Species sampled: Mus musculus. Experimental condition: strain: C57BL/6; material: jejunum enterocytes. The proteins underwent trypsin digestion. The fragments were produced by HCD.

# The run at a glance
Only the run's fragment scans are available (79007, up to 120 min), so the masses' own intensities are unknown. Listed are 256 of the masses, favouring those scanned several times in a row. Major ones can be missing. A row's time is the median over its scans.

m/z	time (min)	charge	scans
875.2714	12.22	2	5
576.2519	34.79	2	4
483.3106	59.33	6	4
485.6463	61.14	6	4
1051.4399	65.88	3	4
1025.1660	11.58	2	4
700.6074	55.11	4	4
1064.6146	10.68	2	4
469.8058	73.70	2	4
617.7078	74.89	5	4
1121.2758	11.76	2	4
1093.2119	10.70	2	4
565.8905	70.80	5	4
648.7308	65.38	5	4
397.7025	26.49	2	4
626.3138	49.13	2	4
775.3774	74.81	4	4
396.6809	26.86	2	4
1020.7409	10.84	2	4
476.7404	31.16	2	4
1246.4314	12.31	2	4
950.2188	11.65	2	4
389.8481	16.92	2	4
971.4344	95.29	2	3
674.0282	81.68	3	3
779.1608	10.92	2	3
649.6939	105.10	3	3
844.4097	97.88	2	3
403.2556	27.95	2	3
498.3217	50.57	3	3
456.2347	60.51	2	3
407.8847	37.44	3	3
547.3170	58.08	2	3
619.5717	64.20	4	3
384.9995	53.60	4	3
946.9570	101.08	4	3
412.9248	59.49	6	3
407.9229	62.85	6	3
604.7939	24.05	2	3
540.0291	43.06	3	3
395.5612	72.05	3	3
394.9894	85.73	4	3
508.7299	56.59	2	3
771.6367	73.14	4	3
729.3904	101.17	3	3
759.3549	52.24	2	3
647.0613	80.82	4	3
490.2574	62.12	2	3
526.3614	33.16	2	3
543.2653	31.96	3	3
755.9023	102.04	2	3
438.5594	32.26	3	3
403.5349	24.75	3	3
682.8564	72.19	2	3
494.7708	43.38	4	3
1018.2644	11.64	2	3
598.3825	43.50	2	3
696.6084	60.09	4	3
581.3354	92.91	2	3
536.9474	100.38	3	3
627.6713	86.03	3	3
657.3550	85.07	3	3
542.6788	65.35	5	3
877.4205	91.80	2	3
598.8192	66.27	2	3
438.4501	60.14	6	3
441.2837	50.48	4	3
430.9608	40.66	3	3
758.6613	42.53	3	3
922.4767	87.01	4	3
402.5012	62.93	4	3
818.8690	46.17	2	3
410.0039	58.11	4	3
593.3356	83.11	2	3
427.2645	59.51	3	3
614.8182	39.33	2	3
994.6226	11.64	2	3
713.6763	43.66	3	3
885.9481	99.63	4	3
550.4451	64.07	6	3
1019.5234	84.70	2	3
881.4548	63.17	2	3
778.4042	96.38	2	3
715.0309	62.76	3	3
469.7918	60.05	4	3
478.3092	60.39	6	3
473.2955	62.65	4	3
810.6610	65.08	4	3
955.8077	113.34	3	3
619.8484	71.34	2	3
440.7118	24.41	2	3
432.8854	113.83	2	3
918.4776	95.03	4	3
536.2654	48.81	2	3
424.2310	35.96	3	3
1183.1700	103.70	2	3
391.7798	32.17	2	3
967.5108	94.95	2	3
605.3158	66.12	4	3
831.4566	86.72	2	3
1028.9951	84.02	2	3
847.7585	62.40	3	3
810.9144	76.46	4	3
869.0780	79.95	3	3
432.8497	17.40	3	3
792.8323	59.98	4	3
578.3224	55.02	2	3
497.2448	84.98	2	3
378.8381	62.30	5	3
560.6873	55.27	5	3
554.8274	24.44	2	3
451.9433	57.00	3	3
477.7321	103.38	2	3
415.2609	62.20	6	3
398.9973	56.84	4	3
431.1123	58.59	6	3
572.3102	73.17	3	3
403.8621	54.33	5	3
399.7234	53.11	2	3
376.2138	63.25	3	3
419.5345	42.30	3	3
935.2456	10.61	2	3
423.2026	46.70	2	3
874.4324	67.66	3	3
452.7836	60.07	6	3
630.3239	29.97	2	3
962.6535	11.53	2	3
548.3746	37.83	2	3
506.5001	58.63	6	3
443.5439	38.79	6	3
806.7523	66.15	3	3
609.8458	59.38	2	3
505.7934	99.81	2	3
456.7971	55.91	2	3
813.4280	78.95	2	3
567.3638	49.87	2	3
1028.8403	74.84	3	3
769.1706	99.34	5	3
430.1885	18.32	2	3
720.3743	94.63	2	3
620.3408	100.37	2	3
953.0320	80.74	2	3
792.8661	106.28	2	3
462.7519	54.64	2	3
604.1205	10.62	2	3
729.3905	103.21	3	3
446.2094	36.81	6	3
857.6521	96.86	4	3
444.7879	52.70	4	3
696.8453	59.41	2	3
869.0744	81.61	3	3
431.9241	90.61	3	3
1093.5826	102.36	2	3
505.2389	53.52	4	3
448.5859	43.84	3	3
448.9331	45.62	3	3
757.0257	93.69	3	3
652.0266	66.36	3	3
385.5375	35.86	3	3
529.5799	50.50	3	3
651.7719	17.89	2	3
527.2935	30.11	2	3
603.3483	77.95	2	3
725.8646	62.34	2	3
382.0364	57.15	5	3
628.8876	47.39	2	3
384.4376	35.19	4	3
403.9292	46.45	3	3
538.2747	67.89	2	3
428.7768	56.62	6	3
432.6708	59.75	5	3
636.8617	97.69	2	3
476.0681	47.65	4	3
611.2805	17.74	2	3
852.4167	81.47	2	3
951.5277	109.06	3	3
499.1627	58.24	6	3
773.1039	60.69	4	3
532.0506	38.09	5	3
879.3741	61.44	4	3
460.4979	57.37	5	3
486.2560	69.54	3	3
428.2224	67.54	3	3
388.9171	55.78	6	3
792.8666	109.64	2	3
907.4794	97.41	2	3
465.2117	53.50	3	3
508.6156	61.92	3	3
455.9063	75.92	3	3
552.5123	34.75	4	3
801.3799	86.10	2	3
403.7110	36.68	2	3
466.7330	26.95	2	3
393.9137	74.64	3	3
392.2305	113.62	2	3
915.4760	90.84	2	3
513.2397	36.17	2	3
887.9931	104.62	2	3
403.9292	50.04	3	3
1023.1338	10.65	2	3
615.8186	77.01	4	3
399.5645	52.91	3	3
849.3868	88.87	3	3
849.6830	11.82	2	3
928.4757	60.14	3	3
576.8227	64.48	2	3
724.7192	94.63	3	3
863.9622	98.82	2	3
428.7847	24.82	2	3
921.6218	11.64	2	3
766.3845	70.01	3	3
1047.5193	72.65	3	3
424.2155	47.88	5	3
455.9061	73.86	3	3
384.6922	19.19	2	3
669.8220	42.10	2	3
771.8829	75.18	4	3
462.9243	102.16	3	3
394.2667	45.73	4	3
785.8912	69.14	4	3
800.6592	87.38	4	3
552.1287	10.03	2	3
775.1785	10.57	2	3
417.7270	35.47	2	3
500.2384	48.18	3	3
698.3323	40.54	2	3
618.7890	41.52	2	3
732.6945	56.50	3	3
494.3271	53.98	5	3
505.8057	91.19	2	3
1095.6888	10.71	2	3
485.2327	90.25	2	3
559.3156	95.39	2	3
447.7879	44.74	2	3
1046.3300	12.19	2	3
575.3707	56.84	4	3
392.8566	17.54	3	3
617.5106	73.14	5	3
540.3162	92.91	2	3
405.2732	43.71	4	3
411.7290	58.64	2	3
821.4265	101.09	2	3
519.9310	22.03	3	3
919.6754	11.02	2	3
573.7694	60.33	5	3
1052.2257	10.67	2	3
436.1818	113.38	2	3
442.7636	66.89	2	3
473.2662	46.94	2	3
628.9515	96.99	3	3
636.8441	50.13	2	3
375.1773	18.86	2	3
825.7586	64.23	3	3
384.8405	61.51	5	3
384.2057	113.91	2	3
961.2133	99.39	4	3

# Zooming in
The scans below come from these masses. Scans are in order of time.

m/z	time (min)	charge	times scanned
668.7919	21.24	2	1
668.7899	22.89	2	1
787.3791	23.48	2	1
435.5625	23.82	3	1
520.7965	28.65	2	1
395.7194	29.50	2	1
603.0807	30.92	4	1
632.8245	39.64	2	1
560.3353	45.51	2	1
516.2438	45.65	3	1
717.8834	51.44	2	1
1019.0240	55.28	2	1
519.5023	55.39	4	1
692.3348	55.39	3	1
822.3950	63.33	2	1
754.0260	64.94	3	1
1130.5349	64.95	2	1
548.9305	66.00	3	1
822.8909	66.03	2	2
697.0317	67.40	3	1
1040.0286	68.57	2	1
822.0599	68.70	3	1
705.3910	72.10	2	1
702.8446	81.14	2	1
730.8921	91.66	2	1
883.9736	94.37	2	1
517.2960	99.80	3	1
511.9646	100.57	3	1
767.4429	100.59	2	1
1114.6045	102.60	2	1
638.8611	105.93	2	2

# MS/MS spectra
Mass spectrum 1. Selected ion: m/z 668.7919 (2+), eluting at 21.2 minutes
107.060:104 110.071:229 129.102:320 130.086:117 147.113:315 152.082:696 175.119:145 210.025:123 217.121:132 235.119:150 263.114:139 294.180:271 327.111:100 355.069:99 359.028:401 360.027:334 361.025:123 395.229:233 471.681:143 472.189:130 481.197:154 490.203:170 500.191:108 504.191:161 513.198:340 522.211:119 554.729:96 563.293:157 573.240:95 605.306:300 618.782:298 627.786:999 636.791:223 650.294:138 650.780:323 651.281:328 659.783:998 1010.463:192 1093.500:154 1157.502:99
Marked peaks: y1 = 147.113, y2 = 294.180, y3 = 395.229, y9 = 1010.463, y10 = 1157.502, b2 = 327.111, b8++ = 471.681, y1-H2O = 129.102, y1-NH3 = 130.086, y10-CH4SO = 1093.500, b2-CH4SO = 263.114, b9-H2O++ = 513.198, a1 = 152.082, precursor-CH4SO++ = 636.791, precursor-H2O++ = 659.783, immonium H = 110.071
What it could be:
- [Acetyl]-HM[Oxidation]NGYGSHTFK (fairly confident)

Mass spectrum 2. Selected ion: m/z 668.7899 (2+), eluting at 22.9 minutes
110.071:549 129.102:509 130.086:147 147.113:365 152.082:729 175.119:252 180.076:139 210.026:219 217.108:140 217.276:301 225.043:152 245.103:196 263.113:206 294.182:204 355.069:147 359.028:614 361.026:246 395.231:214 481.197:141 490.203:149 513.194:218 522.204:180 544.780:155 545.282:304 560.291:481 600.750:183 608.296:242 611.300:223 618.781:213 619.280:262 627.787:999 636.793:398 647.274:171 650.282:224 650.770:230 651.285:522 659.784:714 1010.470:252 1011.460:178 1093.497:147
Same precursor as scan 1, but 2 min later. The peaks in common include scan 1's y1, y2, y3 and y9.
Marked peaks: y1 = 147.113, y2 = 294.182, y3 = 395.231, y9 = 1010.470, b1 = 180.076, b9++ = 522.204, y1-H2O = 129.102, y1-NH3 = 130.086, b2-CH4SO = 263.113, b9-H2O++ = 513.194, a1 = 152.082, precursor-CH4SO++ = 636.793, precursor-H2O++ = 659.784, immonium H = 110.071
What it could be:
- [Acetyl]-HM[Oxidation]NGYGSHTFK (fairly confident)

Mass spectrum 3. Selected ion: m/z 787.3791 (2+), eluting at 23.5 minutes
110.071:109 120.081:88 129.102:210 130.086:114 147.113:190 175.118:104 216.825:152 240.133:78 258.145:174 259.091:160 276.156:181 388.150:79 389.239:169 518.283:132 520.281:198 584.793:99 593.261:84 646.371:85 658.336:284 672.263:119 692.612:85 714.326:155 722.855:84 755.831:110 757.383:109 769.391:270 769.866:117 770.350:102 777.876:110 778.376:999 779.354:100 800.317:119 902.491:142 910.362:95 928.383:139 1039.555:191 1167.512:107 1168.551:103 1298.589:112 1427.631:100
Marked peaks: y1 = 147.113, y2 = 276.156, y3 = 389.239, y4 = 518.283, y5 = 646.371, y7 = 902.491, y8 = 1039.555, y8++ = 520.281, y9++ = 584.793, y10++ = 658.336, y11++ = 722.855, b2 = 259.091, b5 = 672.263, b6 = 800.317, b7 = 928.383, b9++ = 593.261, b10 = 1298.589, b11 = 1427.631, b11++ = 714.326, y1-H2O = 129.102, y1-NH3 = 130.086, y2-H2O = 258.145, b3-H2O = 388.150, b7-H2O = 910.362, b9-H2O = 1167.512, precursor-H2O++ = 778.376, immonium H = 110.071, immonium F = 120.081
What it could be:
- EEFEHQQKELEK (confident)

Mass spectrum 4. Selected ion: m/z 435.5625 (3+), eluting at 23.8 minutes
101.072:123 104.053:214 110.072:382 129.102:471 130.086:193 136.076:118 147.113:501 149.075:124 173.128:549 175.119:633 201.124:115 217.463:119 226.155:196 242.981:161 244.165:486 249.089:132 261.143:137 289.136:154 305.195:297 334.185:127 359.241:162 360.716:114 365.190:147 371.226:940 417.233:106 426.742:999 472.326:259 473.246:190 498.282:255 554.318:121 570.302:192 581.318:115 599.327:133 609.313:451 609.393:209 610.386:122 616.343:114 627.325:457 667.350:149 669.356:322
Marked peaks: y1 = 175.119, y4 = 473.246, y5 = 570.302, y6 = 667.350, y6++ = 334.185, immonium Q = 101.072
What it could be:
- GPQVQQPPPSNR (fairly confident)

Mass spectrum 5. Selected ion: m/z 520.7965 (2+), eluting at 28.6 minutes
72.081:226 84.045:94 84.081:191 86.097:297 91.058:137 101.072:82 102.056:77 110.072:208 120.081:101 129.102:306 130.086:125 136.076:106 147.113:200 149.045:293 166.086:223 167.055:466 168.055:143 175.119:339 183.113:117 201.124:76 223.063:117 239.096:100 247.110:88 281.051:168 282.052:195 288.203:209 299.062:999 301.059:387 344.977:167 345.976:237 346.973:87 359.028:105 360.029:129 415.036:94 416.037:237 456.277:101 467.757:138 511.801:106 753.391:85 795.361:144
Marked peaks: y1 = 175.119, y2 = 288.203, y7++ = 456.277, b6 = 753.391, a1 = 102.056, precursor-H2O++ = 511.801, immonium E-H2O = 84.045, immonium L/I = 86.097, immonium Q = 101.072
What it could be:
- ERLPQEIR (fairly confident)

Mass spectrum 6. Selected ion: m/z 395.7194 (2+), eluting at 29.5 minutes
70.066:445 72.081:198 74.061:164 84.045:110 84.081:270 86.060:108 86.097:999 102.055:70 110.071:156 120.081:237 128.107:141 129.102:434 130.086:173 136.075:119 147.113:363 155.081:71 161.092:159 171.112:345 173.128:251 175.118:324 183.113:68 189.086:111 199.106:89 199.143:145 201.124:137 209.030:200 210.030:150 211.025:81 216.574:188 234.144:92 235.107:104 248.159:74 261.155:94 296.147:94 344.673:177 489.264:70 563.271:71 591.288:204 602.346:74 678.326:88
Marked peaks: y1 = 147.113, y2 = 261.155, y4 = 489.264, y5 = 602.346, b2 = 189.086, y1-H2O = 129.102, y1-NH3 = 130.086, a1 = 74.061, a2 = 161.092, immonium K-NH3 = 84.081, immonium L/I = 86.097
What it could be:
- TSLDINK (confident)

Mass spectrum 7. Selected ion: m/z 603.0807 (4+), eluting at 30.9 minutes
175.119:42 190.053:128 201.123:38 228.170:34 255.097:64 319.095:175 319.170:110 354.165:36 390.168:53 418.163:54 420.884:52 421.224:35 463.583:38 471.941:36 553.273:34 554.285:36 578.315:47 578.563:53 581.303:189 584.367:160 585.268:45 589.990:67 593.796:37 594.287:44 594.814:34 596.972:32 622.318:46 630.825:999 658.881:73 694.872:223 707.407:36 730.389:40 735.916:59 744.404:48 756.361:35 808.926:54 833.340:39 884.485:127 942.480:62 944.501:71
Marked peaks: y1 = 175.119, y12++ = 658.881, y13++ = 707.407, y13+++ = 471.941, y14++ = 735.916, y17++ = 884.485, y17+++ = 589.990, y23++++ = 578.315, y23++++ M+1 = 578.563
What it could be:
- VPAATTTPAEGPPAKPGSHTLRPR (tentative)

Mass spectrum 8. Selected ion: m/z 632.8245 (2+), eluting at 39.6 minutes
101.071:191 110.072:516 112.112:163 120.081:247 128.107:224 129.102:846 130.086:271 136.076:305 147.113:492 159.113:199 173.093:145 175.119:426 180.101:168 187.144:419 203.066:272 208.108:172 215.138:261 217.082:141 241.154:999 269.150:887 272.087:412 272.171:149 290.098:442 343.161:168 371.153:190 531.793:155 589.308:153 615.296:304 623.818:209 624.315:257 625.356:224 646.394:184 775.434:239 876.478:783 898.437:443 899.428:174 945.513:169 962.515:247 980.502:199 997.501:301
Marked peaks: y1 = 147.113, y5 = 646.394, y6 = 775.434, y7 = 876.478, y9++ = 531.793, y10++ = 589.308, b2 = 203.066, b3 = 290.098, y1-H2O = 129.102, y1-NH3 = 130.086, b3-H2O = 272.087, b4-H2O = 371.153, precursor-H2O++ = 623.818, precursor-NH3++ = 624.315
What it could be:
- SDSVTEETLRK (confident)

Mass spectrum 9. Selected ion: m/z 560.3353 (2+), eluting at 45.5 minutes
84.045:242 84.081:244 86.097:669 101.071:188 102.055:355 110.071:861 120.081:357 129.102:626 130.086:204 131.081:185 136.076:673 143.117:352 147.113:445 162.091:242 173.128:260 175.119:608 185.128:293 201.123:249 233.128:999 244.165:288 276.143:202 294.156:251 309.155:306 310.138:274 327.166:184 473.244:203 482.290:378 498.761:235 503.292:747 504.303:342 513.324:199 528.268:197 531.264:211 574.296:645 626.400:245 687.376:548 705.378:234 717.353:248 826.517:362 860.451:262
Marked peaks: y1 = 175.119, y6 = 626.400, y8 = 826.517, y9++ = 482.290, b3 = 294.156, b3-H2O = 276.143, a2 = 129.102, immonium L/I = 86.097, immonium H = 110.071
What it could be:
- GVHSLILGAPR (confident)

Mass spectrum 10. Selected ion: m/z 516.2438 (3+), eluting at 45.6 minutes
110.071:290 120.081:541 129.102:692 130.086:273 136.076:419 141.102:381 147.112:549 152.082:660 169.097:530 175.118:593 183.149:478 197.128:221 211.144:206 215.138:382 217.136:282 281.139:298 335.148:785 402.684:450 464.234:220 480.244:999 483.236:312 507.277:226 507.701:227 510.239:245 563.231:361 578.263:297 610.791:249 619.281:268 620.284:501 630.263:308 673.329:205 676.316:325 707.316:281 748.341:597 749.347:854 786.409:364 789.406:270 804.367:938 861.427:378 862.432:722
Marked peaks: y1 = 175.118, y2 = 335.148, y4 = 578.263, y5 = 707.316, y6 = 804.367, y6++ = 402.684, y10++ = 610.791, b4 = 483.236, b5 = 630.263, a1 = 152.082, precursor-H2O+++ = 510.239, immonium H = 110.071, immonium F = 120.081
What it could be:
- [Acetyl]-HFVGM[Oxidation]LPEKDC[Carbamidomethyl]R (fairly confident)

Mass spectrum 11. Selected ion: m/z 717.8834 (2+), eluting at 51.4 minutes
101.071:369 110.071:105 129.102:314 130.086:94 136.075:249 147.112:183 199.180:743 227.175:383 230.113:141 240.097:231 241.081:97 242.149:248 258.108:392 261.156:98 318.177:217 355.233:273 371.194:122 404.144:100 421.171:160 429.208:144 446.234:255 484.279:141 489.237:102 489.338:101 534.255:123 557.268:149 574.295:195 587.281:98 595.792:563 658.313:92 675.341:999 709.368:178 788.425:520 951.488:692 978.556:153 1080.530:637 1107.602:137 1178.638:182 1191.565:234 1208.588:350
Marked peaks: y1 = 147.112, y2 = 261.156, y3 = 318.177, y4 = 446.234, y5 = 574.295, y6 = 675.341, y7 = 788.425, y8 = 951.488, y9 = 1080.530, y10 = 1208.588, b2 = 227.175, b3 = 355.233, b4 = 484.279, y1-H2O = 129.102, y1-NH3 = 130.086, y4-NH3 = 429.208, y5-NH3 = 557.268, y6-NH3 = 658.313, y10-NH3 = 1191.565, y10-H2O++ = 595.792, a2 = 199.180, precursor-NH3++ = 709.368, int TQ = 230.113, int QE-H2O = 240.097, int LQ = 242.149, int QE = 258.108, int LQE = 371.194, int QEY = 421.171, int LQEY = 534.255, immonium Q = 101.071, immonium Y = 136.075
What it could be:
- ILQEYITQQGNK (confident)

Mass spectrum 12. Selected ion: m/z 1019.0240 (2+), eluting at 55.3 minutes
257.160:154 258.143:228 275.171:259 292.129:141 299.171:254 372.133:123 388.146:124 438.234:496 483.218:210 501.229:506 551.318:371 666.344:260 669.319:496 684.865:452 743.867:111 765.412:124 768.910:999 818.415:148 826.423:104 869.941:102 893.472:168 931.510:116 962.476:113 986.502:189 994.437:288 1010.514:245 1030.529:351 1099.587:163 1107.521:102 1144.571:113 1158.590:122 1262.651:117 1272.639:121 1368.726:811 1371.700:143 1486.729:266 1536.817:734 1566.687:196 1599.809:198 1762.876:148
Marked peaks: y2 = 275.171, y3 = 438.234, y4 = 551.318, y5 = 666.344, y6 = 765.412, y7 = 893.472, y8 = 1030.529, y9 = 1158.590, y11 = 1368.726, y11++ = 684.865, y13 = 1536.817, y13++ = 768.910, y14++ = 826.423, y15++ = 869.941, y17++ = 962.476, b3 = 299.171, b5 = 501.229, b7 = 669.319, b11 = 1144.571, b12 = 1272.639, b13 = 1371.700, b14 = 1486.729, b14++ = 743.867, b15 = 1599.809, b16 = 1762.876, y2-H2O = 257.160, y2-NH3 = 258.143, b5-H2O = 483.218, precursor-NH3++ = 1010.514, int YQ = 292.129, int GQSD = 388.146
What it could be:
- LGQSDPAPLQHQVDIYQK (confident)

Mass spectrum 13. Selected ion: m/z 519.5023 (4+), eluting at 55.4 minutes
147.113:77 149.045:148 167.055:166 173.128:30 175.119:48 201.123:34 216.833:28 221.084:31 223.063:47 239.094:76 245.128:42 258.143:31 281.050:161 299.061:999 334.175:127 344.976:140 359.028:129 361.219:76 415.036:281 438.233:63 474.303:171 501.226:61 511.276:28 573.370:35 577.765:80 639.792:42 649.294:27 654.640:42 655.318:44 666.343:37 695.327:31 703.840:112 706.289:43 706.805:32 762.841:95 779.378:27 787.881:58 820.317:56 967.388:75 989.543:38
Marked peaks: y1 = 147.113, y3 = 438.233, y10++ = 655.318, y11++ = 703.840, y13++ = 787.881, y17+++ = 654.640, b5 = 501.226, b14++ = 762.841, y2-NH3 = 258.143, y11-NH3++ = 695.327, y13-NH3++ = 779.378
What it could be:
- LGQSDPAPLQHQVDIYQK + a calcium ion in place of two protons (+37.947 Da) (site open) (tentative)

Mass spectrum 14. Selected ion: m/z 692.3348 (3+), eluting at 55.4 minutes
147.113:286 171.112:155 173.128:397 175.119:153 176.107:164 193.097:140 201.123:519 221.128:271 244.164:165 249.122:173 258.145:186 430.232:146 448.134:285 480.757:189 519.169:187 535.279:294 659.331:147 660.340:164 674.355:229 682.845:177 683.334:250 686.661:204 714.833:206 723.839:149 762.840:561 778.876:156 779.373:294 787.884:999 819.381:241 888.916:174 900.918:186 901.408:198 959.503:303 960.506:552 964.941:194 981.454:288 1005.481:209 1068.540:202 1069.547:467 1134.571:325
Marked peaks: y1 = 147.113, y13++ = 787.884, y15++ = 888.916, y17++ = 981.454, b2 = 171.112, b14++ = 762.840, b15++ = 819.381, b16++ = 900.918, b17++ = 964.941, y2-NH3 = 258.145, y13-H2O++ = 778.876, y13-NH3++ = 779.373, precursor-NH3+++ = 686.661
What it could be:
- LGQSDPAPLQHQVDIYQK + a calcium ion in place of two protons (+37.947 Da) (site open) (tentative)

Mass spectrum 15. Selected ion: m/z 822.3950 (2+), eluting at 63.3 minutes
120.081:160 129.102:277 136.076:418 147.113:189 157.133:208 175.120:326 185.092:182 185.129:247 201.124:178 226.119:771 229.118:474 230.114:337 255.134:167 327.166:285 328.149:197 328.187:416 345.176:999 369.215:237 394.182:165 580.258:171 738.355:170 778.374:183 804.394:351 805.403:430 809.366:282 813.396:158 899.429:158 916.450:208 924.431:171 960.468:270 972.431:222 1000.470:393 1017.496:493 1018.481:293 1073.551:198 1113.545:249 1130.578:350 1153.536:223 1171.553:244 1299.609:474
Marked peaks: y3 = 345.176, y6 = 738.355, y7 = 924.431, y9 = 1153.536, b2 = 229.118, b3 = 328.187, b9 = 1171.553, b10 = 1299.609, y2-H2O = 230.114, y3-H2O = 327.166, y3-NH3 = 328.149, a2 = 201.124, int HQQ = 394.182, int QWHQ = 580.258, immonium Y = 136.076
What it could be:
- LDVYTQWHQQPQT (confident)

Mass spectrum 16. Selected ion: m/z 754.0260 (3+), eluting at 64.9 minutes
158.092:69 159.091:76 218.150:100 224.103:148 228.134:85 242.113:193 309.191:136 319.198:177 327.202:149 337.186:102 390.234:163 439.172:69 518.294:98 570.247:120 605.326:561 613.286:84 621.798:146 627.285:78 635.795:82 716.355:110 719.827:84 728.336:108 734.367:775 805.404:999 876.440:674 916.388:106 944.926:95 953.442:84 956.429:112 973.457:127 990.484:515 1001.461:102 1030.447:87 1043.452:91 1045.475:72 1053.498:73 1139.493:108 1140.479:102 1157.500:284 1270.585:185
Marked peaks: y2 = 218.150, y3 = 319.198, y4 = 390.234, y5 = 518.294, y6 = 605.326, y7 = 734.367, y8 = 805.404, y9 = 876.440, y10 = 990.484, y17++ = 953.442, y19++ = 1053.498, b3 = 242.113, b8 = 956.429, b9 = 1043.452, b10 = 1157.500, b11 = 1270.585, b11++ = 635.795, b13++ = 728.336, y7-H2O = 716.355, y10-NH3 = 973.457, y17-NH3++ = 944.926, y18-NH3++ = 1001.461, b3-H2O = 224.103, b4-H2O = 337.186, b10-H2O = 1139.493, b10-NH3 = 1140.479, b10-H2O++ = 570.247, b11-NH3++ = 627.285, b13-NH3++ = 719.827, int NL = 228.134, int WDH = 439.172, immonium W = 159.091
What it could be:
- GPSIWDHYSNLNAAESQATAK (confident)

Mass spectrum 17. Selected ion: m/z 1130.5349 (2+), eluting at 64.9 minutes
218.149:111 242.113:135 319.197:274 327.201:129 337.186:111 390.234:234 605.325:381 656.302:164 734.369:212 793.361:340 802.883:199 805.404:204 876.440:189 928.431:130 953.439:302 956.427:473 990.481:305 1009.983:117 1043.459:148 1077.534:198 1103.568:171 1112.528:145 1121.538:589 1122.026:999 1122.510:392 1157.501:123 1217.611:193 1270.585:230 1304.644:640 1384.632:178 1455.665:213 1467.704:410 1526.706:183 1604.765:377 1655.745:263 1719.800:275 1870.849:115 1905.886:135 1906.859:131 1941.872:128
Same neutral mass as scan 16, at another charge and at about the same time. Recurring here: scan 16's y3, y4, y6, y7, y8, y9, y10 and y17++.
Marked peaks: y2 = 218.149, y3 = 319.197, y4 = 390.234, y6 = 605.325, y7 = 734.369, y8 = 805.404, y9 = 876.440, y10 = 990.481, y11 = 1103.568, y12 = 1217.611, y13 = 1304.644, y14 = 1467.704, y15 = 1604.765, y15++ = 802.883, y16 = 1719.800, y17 = 1905.886, y17++ = 953.439, y18++ = 1009.983, b3 = 242.113, b6 = 656.302, b7 = 793.361, b8 = 956.427, b9 = 1043.459, b10 = 1157.501, b11 = 1270.585, b12 = 1384.632, b13 = 1455.665, b14 = 1526.706, b15 = 1655.745, b17 = 1870.849, b18 = 1941.872, b4-H2O = 337.186, a8 = 928.431, precursor-H2O++ = 1121.538, precursor-NH3++ = 1122.026
What it could be:
- GPSIWDHYSNLNAAESQATAK (confident)

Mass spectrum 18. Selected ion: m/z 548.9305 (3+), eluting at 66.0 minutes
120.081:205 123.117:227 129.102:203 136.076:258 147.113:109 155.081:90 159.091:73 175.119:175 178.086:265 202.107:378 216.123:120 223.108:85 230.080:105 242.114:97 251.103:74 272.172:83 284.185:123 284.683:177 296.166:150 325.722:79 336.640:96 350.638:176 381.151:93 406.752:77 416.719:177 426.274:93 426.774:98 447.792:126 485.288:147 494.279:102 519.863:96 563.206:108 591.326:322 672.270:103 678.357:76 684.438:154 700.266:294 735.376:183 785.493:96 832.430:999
Marked peaks: y1 = 175.119, y5 = 591.326, y5++ = 296.166, y6 = 678.357, y7 = 735.376, y8 = 832.430, y8++ = 416.719, b4 = 563.206, b5 = 700.266, b5++ = 350.638, a1 = 178.086, a5 = 672.270, int PG = 155.081, int PGS = 242.114, int DQH = 381.151, immonium F = 120.081, immonium Y = 136.076
What it could be:
- [Acetyl]-YNDQHIPGSPFTAR (fairly confident)

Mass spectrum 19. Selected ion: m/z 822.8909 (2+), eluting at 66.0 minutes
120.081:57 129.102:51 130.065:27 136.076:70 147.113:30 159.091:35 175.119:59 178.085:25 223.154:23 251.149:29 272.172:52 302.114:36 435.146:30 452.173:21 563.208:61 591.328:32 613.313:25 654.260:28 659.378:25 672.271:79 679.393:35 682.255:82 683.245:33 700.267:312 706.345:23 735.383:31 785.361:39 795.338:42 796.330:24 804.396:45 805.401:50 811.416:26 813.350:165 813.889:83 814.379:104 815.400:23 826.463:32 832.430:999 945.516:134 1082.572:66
Same neutral mass as scan 18, in a different charge state and at about the same time. Shared peaks include scan 18's b4, b5, y1, y5, y7 and y8.
Marked peaks: y1 = 175.119, y5 = 591.328, y7 = 735.383, y8 = 832.430, y9 = 945.516, y10 = 1082.572, b3 = 435.146, b4 = 563.208, b5 = 700.267, b6 = 813.350, y8-NH3 = 815.400, b2-H2O = 302.114, b5-H2O = 682.255, b5-NH3 = 683.245, b6-H2O = 795.338, b6-NH3 = 796.330, a1 = 178.085, a5 = 672.271, a6 = 785.361, precursor-H2O++ = 813.889, precursor-NH3++ = 814.379, int HI-CO = 223.154, int HI = 251.149, immonium F = 120.081, immonium Y = 136.076
What it could be:
- [Acetyl]-YNDQHIPGSPFTAR (fairly confident)

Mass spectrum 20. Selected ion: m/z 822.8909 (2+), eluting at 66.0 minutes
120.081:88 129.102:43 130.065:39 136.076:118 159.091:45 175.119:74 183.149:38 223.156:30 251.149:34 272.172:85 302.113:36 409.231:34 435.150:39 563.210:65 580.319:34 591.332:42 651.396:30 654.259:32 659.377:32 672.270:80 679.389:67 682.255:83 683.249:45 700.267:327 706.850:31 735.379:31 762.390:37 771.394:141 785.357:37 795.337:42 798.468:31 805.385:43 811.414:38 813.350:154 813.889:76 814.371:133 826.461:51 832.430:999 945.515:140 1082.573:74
Same precursor as scan 19 and at about the same time. Shared peaks include that scan's b4, b5, b6, y1, y7, y8, y9 and y10.
Marked peaks: y1 = 175.119, y7 = 735.379, y8 = 832.430, y9 = 945.515, y10 = 1082.573, b3 = 435.150, b4 = 563.210, b5 = 700.267, b6 = 813.350, b2-H2O = 302.113, b5-H2O = 682.255, b6-H2O = 795.337, a5 = 672.270, a6 = 785.357, precursor-H2O++ = 813.889, precursor-NH3++ = 814.371, int HI-CO = 223.156, int HI = 251.149, immonium F = 120.081, immonium Y = 136.076
What it could be:
- [Acetyl]-YNDQHIPGSPFTAR (fairly confident)

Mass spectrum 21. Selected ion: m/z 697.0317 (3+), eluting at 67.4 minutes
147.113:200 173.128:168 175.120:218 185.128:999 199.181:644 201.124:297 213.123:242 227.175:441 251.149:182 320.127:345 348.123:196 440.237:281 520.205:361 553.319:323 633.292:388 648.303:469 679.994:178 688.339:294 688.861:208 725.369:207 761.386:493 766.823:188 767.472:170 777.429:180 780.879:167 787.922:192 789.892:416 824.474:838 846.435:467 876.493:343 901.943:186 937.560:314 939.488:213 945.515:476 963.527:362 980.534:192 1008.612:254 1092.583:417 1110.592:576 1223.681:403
Marked peaks: y1 = 147.113, b2 = 227.175, b7 = 777.429, b8 = 876.493, b9 = 963.527, b10 = 1110.592, b11 = 1223.681, b9-H2O = 945.515, b10-H2O = 1092.583, a2 = 199.181, int AEM[Oxidation] = 348.123
What it could be:
- LLVEHQGVSFLLAEM[Oxidation]AM[Carbamidomethyl]K (doubtful)
- LLVEHQGVSFLLAE[Carbamidomethyl]M[Oxidation]AMK (doubtful)
- LLVEHQGVSFLLAE[Carbamidomethyl]MAM[Oxidation]K (doubtful)
The doubt is over which residue is modified.

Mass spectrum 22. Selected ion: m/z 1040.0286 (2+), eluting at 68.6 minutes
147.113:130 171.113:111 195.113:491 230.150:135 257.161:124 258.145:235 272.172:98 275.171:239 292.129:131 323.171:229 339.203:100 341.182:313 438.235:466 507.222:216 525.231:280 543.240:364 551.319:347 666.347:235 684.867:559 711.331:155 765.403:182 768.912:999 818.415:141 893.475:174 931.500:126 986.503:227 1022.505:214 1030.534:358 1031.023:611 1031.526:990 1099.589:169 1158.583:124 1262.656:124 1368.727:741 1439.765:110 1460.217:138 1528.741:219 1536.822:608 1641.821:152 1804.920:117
Against scan 12, the neutral mass is about 42.01 Da heavier. Shared peaks include that scan's y5, y7, y8, y9, y11, y11++, y13 and y13++. Shifted by that mass: scan 12's b3 to 341.182, b5 to 543.240, b7 to 711.331, b14 to 1528.741, b15 to 1641.821.
Marked peaks: y1 = 147.113, y2 = 275.171, y3 = 438.235, y4 = 551.319, y5 = 666.347, y7 = 893.475, y8 = 1030.534, y9 = 1158.583, y11 = 1368.727, y11++ = 684.867, y12 = 1439.765, y13 = 1536.822, y13++ = 768.912, b3 = 341.182, b5 = 543.240, b7 = 711.331, b14 = 1528.741, b15 = 1641.821, y2-H2O = 257.161, y2-NH3 = 258.145, b2-H2O = 195.113, b3-H2O = 323.171, b5-H2O = 525.231, precursor-H2O++ = 1031.023, int YQ = 292.129, int PLQ = 339.203, precursor-H2O++ M+1 = 1031.526
What it could be:
- [Acetyl]-LGQSDPAPLQHQVDIYQK (tentative)

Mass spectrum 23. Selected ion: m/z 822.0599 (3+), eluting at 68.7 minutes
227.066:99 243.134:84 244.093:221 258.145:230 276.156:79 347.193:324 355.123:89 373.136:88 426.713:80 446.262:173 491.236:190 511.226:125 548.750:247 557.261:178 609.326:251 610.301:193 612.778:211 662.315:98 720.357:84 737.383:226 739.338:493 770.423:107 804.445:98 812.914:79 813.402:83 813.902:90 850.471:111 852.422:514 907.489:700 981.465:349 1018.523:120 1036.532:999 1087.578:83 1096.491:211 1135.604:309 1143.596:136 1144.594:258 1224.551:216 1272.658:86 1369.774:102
Marked peaks: -
What it could be: not identified

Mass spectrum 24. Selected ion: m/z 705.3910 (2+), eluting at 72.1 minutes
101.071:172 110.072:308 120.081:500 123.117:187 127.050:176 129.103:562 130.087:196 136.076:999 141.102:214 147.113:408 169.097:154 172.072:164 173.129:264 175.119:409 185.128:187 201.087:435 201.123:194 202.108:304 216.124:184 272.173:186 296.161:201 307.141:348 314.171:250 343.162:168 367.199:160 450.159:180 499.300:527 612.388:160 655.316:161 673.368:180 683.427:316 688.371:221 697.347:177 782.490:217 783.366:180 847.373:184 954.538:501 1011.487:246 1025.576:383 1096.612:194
Marked peaks: y1 = 175.119, y4 = 499.300, y5 = 612.388, y6 = 683.427, y7 = 782.490, y9 = 954.538, y10 = 1025.576, y11 = 1096.612, b2 = 201.087, b3 = 314.171, b3-H2O = 296.161, b4-H2O = 367.199, int AGDV = 343.162, immonium Q = 101.071
What it could be:
- EALAAGDVALPQVR (confident)

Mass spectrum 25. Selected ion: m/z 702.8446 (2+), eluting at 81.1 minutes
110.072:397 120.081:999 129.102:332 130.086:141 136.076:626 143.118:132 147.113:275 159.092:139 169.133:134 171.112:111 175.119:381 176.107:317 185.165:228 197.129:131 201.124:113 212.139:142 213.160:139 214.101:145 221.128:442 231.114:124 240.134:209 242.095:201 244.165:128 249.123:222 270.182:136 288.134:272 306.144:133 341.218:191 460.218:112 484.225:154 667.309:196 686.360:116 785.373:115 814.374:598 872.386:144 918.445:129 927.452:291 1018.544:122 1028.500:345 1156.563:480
Marked peaks: y1 = 175.119, y5 = 667.309, y6 = 814.374, y7 = 927.452, y8 = 1028.500, y10 = 1156.563, b2 = 249.123, b3 = 306.144, b2-H2O = 231.114, b3-H2O = 288.134, b5-H2O = 460.218, a2 = 221.128, immonium F = 120.081, immonium Y = 136.076
What it could be:
- FTGATIFEEYAR (confident)

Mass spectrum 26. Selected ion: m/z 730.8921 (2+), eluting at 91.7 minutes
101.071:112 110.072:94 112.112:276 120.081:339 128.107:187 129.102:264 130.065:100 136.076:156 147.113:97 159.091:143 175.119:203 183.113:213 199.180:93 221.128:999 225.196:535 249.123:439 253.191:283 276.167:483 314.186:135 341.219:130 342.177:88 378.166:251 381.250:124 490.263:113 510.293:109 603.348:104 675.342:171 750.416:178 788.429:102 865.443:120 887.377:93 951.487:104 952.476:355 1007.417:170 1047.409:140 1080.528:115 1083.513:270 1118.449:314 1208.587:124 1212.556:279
Against scan 11, the neutral mass is about 26.02 Da heavier. Recurring here: scan 11's y1, y6, y7, y8, y9 and y10. Moved by the same mass: that scan's b2 to 253.191, b3 to 381.250, b4 to 510.293.
Marked peaks: y1 = 147.113, y6 = 675.342, y7 = 788.429, y8 = 951.487, y9 = 1080.528, y10 = 1208.587, b2 = 253.191, b3 = 381.250, b4 = 510.293, y1-H2O = 129.102, a1 = 112.112, a2 = 225.196, immonium Q = 101.071, immonium Y = 136.076
What it could be:
- [Delta:H(2)C(2)]-ILQEYITQQGNK (fairly confident)

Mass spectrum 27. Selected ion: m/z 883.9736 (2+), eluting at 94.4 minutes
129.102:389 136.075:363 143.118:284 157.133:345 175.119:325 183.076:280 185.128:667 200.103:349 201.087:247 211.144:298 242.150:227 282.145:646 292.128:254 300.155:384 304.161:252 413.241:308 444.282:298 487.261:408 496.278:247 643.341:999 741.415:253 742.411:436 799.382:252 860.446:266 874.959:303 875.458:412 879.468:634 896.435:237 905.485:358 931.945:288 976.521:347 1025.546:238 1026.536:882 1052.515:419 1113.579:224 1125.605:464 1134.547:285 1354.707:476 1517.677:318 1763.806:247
Marked peaks: y1 = 175.119, y2 = 304.161, y5 = 643.341, y6 = 742.411, y7 = 879.468, y8 = 1026.536, y9 = 1125.605, y11 = 1354.707, b2 = 201.087, b3 = 300.155, b4 = 413.241, b7 = 741.415, b9 = 1025.546, b2-H2O = 183.076, b3-H2O = 282.145, b5-H2O = 496.278, precursor-NH3++ = 875.458, int PL = 211.144
What it could be:
- [Acetyl]-ASVITQVFHVPLEER (leaning)

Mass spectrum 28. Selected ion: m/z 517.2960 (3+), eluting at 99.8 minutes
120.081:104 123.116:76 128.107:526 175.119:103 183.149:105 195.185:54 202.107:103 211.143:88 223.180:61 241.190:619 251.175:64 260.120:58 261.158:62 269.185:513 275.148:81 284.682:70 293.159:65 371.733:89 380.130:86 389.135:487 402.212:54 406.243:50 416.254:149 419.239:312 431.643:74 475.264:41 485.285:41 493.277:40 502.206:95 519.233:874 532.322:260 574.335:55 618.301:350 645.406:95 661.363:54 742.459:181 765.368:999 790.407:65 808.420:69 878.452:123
Marked peaks: y1 = 175.119, y3 = 419.239, y4 = 532.322, y5 = 645.406, y6 = 742.459, y6++ = 371.733, b2 = 293.159, b3 = 406.243, b4 = 493.277, b7 = 808.420, y3-NH3 = 402.212, b2-H2O = 275.148, b4-H2O = 475.264, b5-H2O = 574.335, b6-H2O = 661.363, b7-H2O = 790.407, a1 = 128.107, immonium F = 120.081
What it could be:
- [Acetyl]-IHISVSEPIIPFR (fairly confident)

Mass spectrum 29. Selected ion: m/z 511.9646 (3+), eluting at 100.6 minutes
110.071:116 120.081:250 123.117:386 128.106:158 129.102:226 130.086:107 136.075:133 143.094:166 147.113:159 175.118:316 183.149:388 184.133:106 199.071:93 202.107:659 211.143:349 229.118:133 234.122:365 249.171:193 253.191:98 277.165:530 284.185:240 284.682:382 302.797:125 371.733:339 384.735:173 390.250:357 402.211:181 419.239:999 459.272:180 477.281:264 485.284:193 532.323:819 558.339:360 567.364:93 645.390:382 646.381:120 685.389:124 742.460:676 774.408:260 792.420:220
Compared with scan 28, the neutral mass is about 15.99 Da lighter. Recurring here: scan 28's y1, y3, y4, y6 and y6++. Moved by the same mass: that scan's b2 to 277.165, b3 to 390.250, b4 to 477.281, b7 to 792.420.
Marked peaks: y1 = 175.118, y3 = 419.239, y4 = 532.323, y6 = 742.460, y6++ = 371.733, b2 = 277.165, b3 = 390.250, b4 = 477.281, b7 = 792.420, y3-NH3 = 402.211, b4-H2O = 459.272, b5-H2O = 558.339, b7-H2O = 774.408, a2 = 249.171, int PI-CO = 183.149, int PI = 211.143, immonium H = 110.071, immonium F = 120.081
What it could be:
- [Delta:H(2)C(2)]-IHISVSEPIIPFR (fairly confident)

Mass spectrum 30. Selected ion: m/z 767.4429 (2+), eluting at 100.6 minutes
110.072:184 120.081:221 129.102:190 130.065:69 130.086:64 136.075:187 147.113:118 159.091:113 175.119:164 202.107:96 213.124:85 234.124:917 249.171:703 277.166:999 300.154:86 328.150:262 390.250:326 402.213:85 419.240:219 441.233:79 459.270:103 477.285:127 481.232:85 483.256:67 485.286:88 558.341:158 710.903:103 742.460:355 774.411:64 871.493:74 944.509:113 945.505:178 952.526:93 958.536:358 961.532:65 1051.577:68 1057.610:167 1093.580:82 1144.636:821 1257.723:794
The same neutral mass as scan 29, at another charge and at about the same time. Recurring here: scan 29's b2, b3, b4, y1, y3 and y6.
Marked peaks: y1 = 175.119, y3 = 419.240, y6 = 742.460, y8 = 958.536, y9 = 1057.610, y10 = 1144.636, y11 = 1257.723, b2 = 277.166, b3 = 390.250, b4 = 477.285, y3-NH3 = 402.213, b4-H2O = 459.270, b5-H2O = 558.341, b7-H2O = 774.411, a2 = 249.171, immonium H = 110.072, immonium F = 120.081
What it could be:
- [Delta:H(2)C(2)]-IHISVSEPIIPFR (fairly confident)

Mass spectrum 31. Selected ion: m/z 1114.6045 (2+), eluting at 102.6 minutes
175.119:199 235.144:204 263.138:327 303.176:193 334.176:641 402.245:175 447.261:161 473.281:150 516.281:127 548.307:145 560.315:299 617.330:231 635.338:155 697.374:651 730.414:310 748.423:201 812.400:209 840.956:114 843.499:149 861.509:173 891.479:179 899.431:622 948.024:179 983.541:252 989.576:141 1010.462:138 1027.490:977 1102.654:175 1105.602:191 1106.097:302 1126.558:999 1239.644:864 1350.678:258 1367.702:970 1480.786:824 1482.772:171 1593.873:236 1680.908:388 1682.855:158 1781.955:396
Marked peaks: y1 = 175.119, y2 = 303.176, y3 = 402.245, y4 = 473.281, y5 = 560.315, y6 = 697.374, y7 = 812.400, y8 = 899.431, y9 = 1027.490, y10 = 1126.558, y11 = 1239.644, y12 = 1367.702, y13 = 1480.786, y14 = 1593.873, y15 = 1680.908, y15++ = 840.956, y16 = 1781.955, y16++ = 891.479, y17++ = 948.024, y18++ = 983.541, b2 = 263.138, b3 = 334.176, b4 = 447.261, b5 = 548.307, b6 = 635.338, b7 = 748.423, b8 = 861.509, b9 = 989.576, b10 = 1102.654, y9-NH3 = 1010.462, y12-NH3 = 1350.678, b6-H2O = 617.330, b7-H2O = 730.414, b8-H2O = 843.499, a2 = 235.144, precursor-H2O++ = 1105.602, precursor-NH3++ = 1106.097
What it could be:
- YVALTSLLQLVQSDHSAVQR (confident)

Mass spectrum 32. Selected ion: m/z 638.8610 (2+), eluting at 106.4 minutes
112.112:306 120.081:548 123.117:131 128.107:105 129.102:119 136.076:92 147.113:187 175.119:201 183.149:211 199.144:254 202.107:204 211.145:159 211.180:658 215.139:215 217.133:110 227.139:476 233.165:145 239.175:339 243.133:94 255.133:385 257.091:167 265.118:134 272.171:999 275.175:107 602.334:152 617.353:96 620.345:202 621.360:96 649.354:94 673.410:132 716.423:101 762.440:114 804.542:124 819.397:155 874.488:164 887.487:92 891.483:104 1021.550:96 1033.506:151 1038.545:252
Marked peaks: y1 = 147.113, y7 = 649.354, y8 = 762.440, y9 = 891.483, y10 = 1038.545, b2 = 239.175, y1-H2O = 129.102, a2 = 211.180, immonium F = 120.081
What it could be:
- [Delta:H(2)C(2)]-VLFELTGLSGSK (doubtful)

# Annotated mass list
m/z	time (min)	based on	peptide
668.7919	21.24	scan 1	[Acetyl]-HM[Oxidation]NGYGSHTFK
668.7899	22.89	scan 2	[Acetyl]-HM[Oxidation]NGYGSHTFK
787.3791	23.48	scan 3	EEFEHQQKELEK
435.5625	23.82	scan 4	GPQVQQPPPSNR
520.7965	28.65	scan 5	ERLPQEIR
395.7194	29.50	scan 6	TSLDINK
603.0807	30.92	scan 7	VPAATTTPAEGPPAKPGSHTLRPR (uncertain)
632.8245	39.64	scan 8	SDSVTEETLRK
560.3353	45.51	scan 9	GVHSLILGAPR
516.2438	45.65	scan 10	[Acetyl]-HFVGM[Oxidation]LPEKDC[Carbamidomethyl]R
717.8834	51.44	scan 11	ILQEYITQQGNK
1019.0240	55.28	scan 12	LGQSDPAPLQHQVDIYQK
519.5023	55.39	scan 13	LGQSDPAPLQHQVDIYQK + a calcium ion in place of two protons (+37.947 Da) (site open) (only a guess)
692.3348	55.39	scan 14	LGQSDPAPLQHQVDIYQK with a calcium ion in place of two protons (+37.947 Da); the site is not settled (only a guess)
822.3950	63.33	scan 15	LDVYTQWHQQPQT
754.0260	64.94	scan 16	GPSIWDHYSNLNAAESQATAK
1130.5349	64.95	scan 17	GPSIWDHYSNLNAAESQATAK
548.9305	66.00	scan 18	[Acetyl]-YNDQHIPGSPFTAR
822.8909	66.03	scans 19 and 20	[Acetyl]-YNDQHIPGSPFTAR
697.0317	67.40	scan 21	LLVEHQGVSFLLAEM[Oxidation]AM[Carbamidomethyl]K (only a guess)
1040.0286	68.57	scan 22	[Acetyl]-LGQSDPAPLQHQVDIYQK (uncertain)
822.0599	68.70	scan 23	unknown
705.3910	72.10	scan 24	EALAAGDVALPQVR
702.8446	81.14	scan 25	FTGATIFEEYAR
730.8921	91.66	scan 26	[Delta:H(2)C(2)]-ILQEYITQQGNK
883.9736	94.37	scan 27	[Acetyl]-ASVITQVFHVPLEER (uncertain)
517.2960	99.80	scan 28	[Acetyl]-IHISVSEPIIPFR
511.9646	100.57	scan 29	[Delta:H(2)C(2)]-IHISVSEPIIPFR
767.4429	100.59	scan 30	[Delta:H(2)C(2)]-IHISVSEPIIPFR
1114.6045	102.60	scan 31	YVALTSLLQLVQSDHSAVQR
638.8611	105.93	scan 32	[Delta:H(2)C(2)]-VLFELTGLSGSK (only a guess)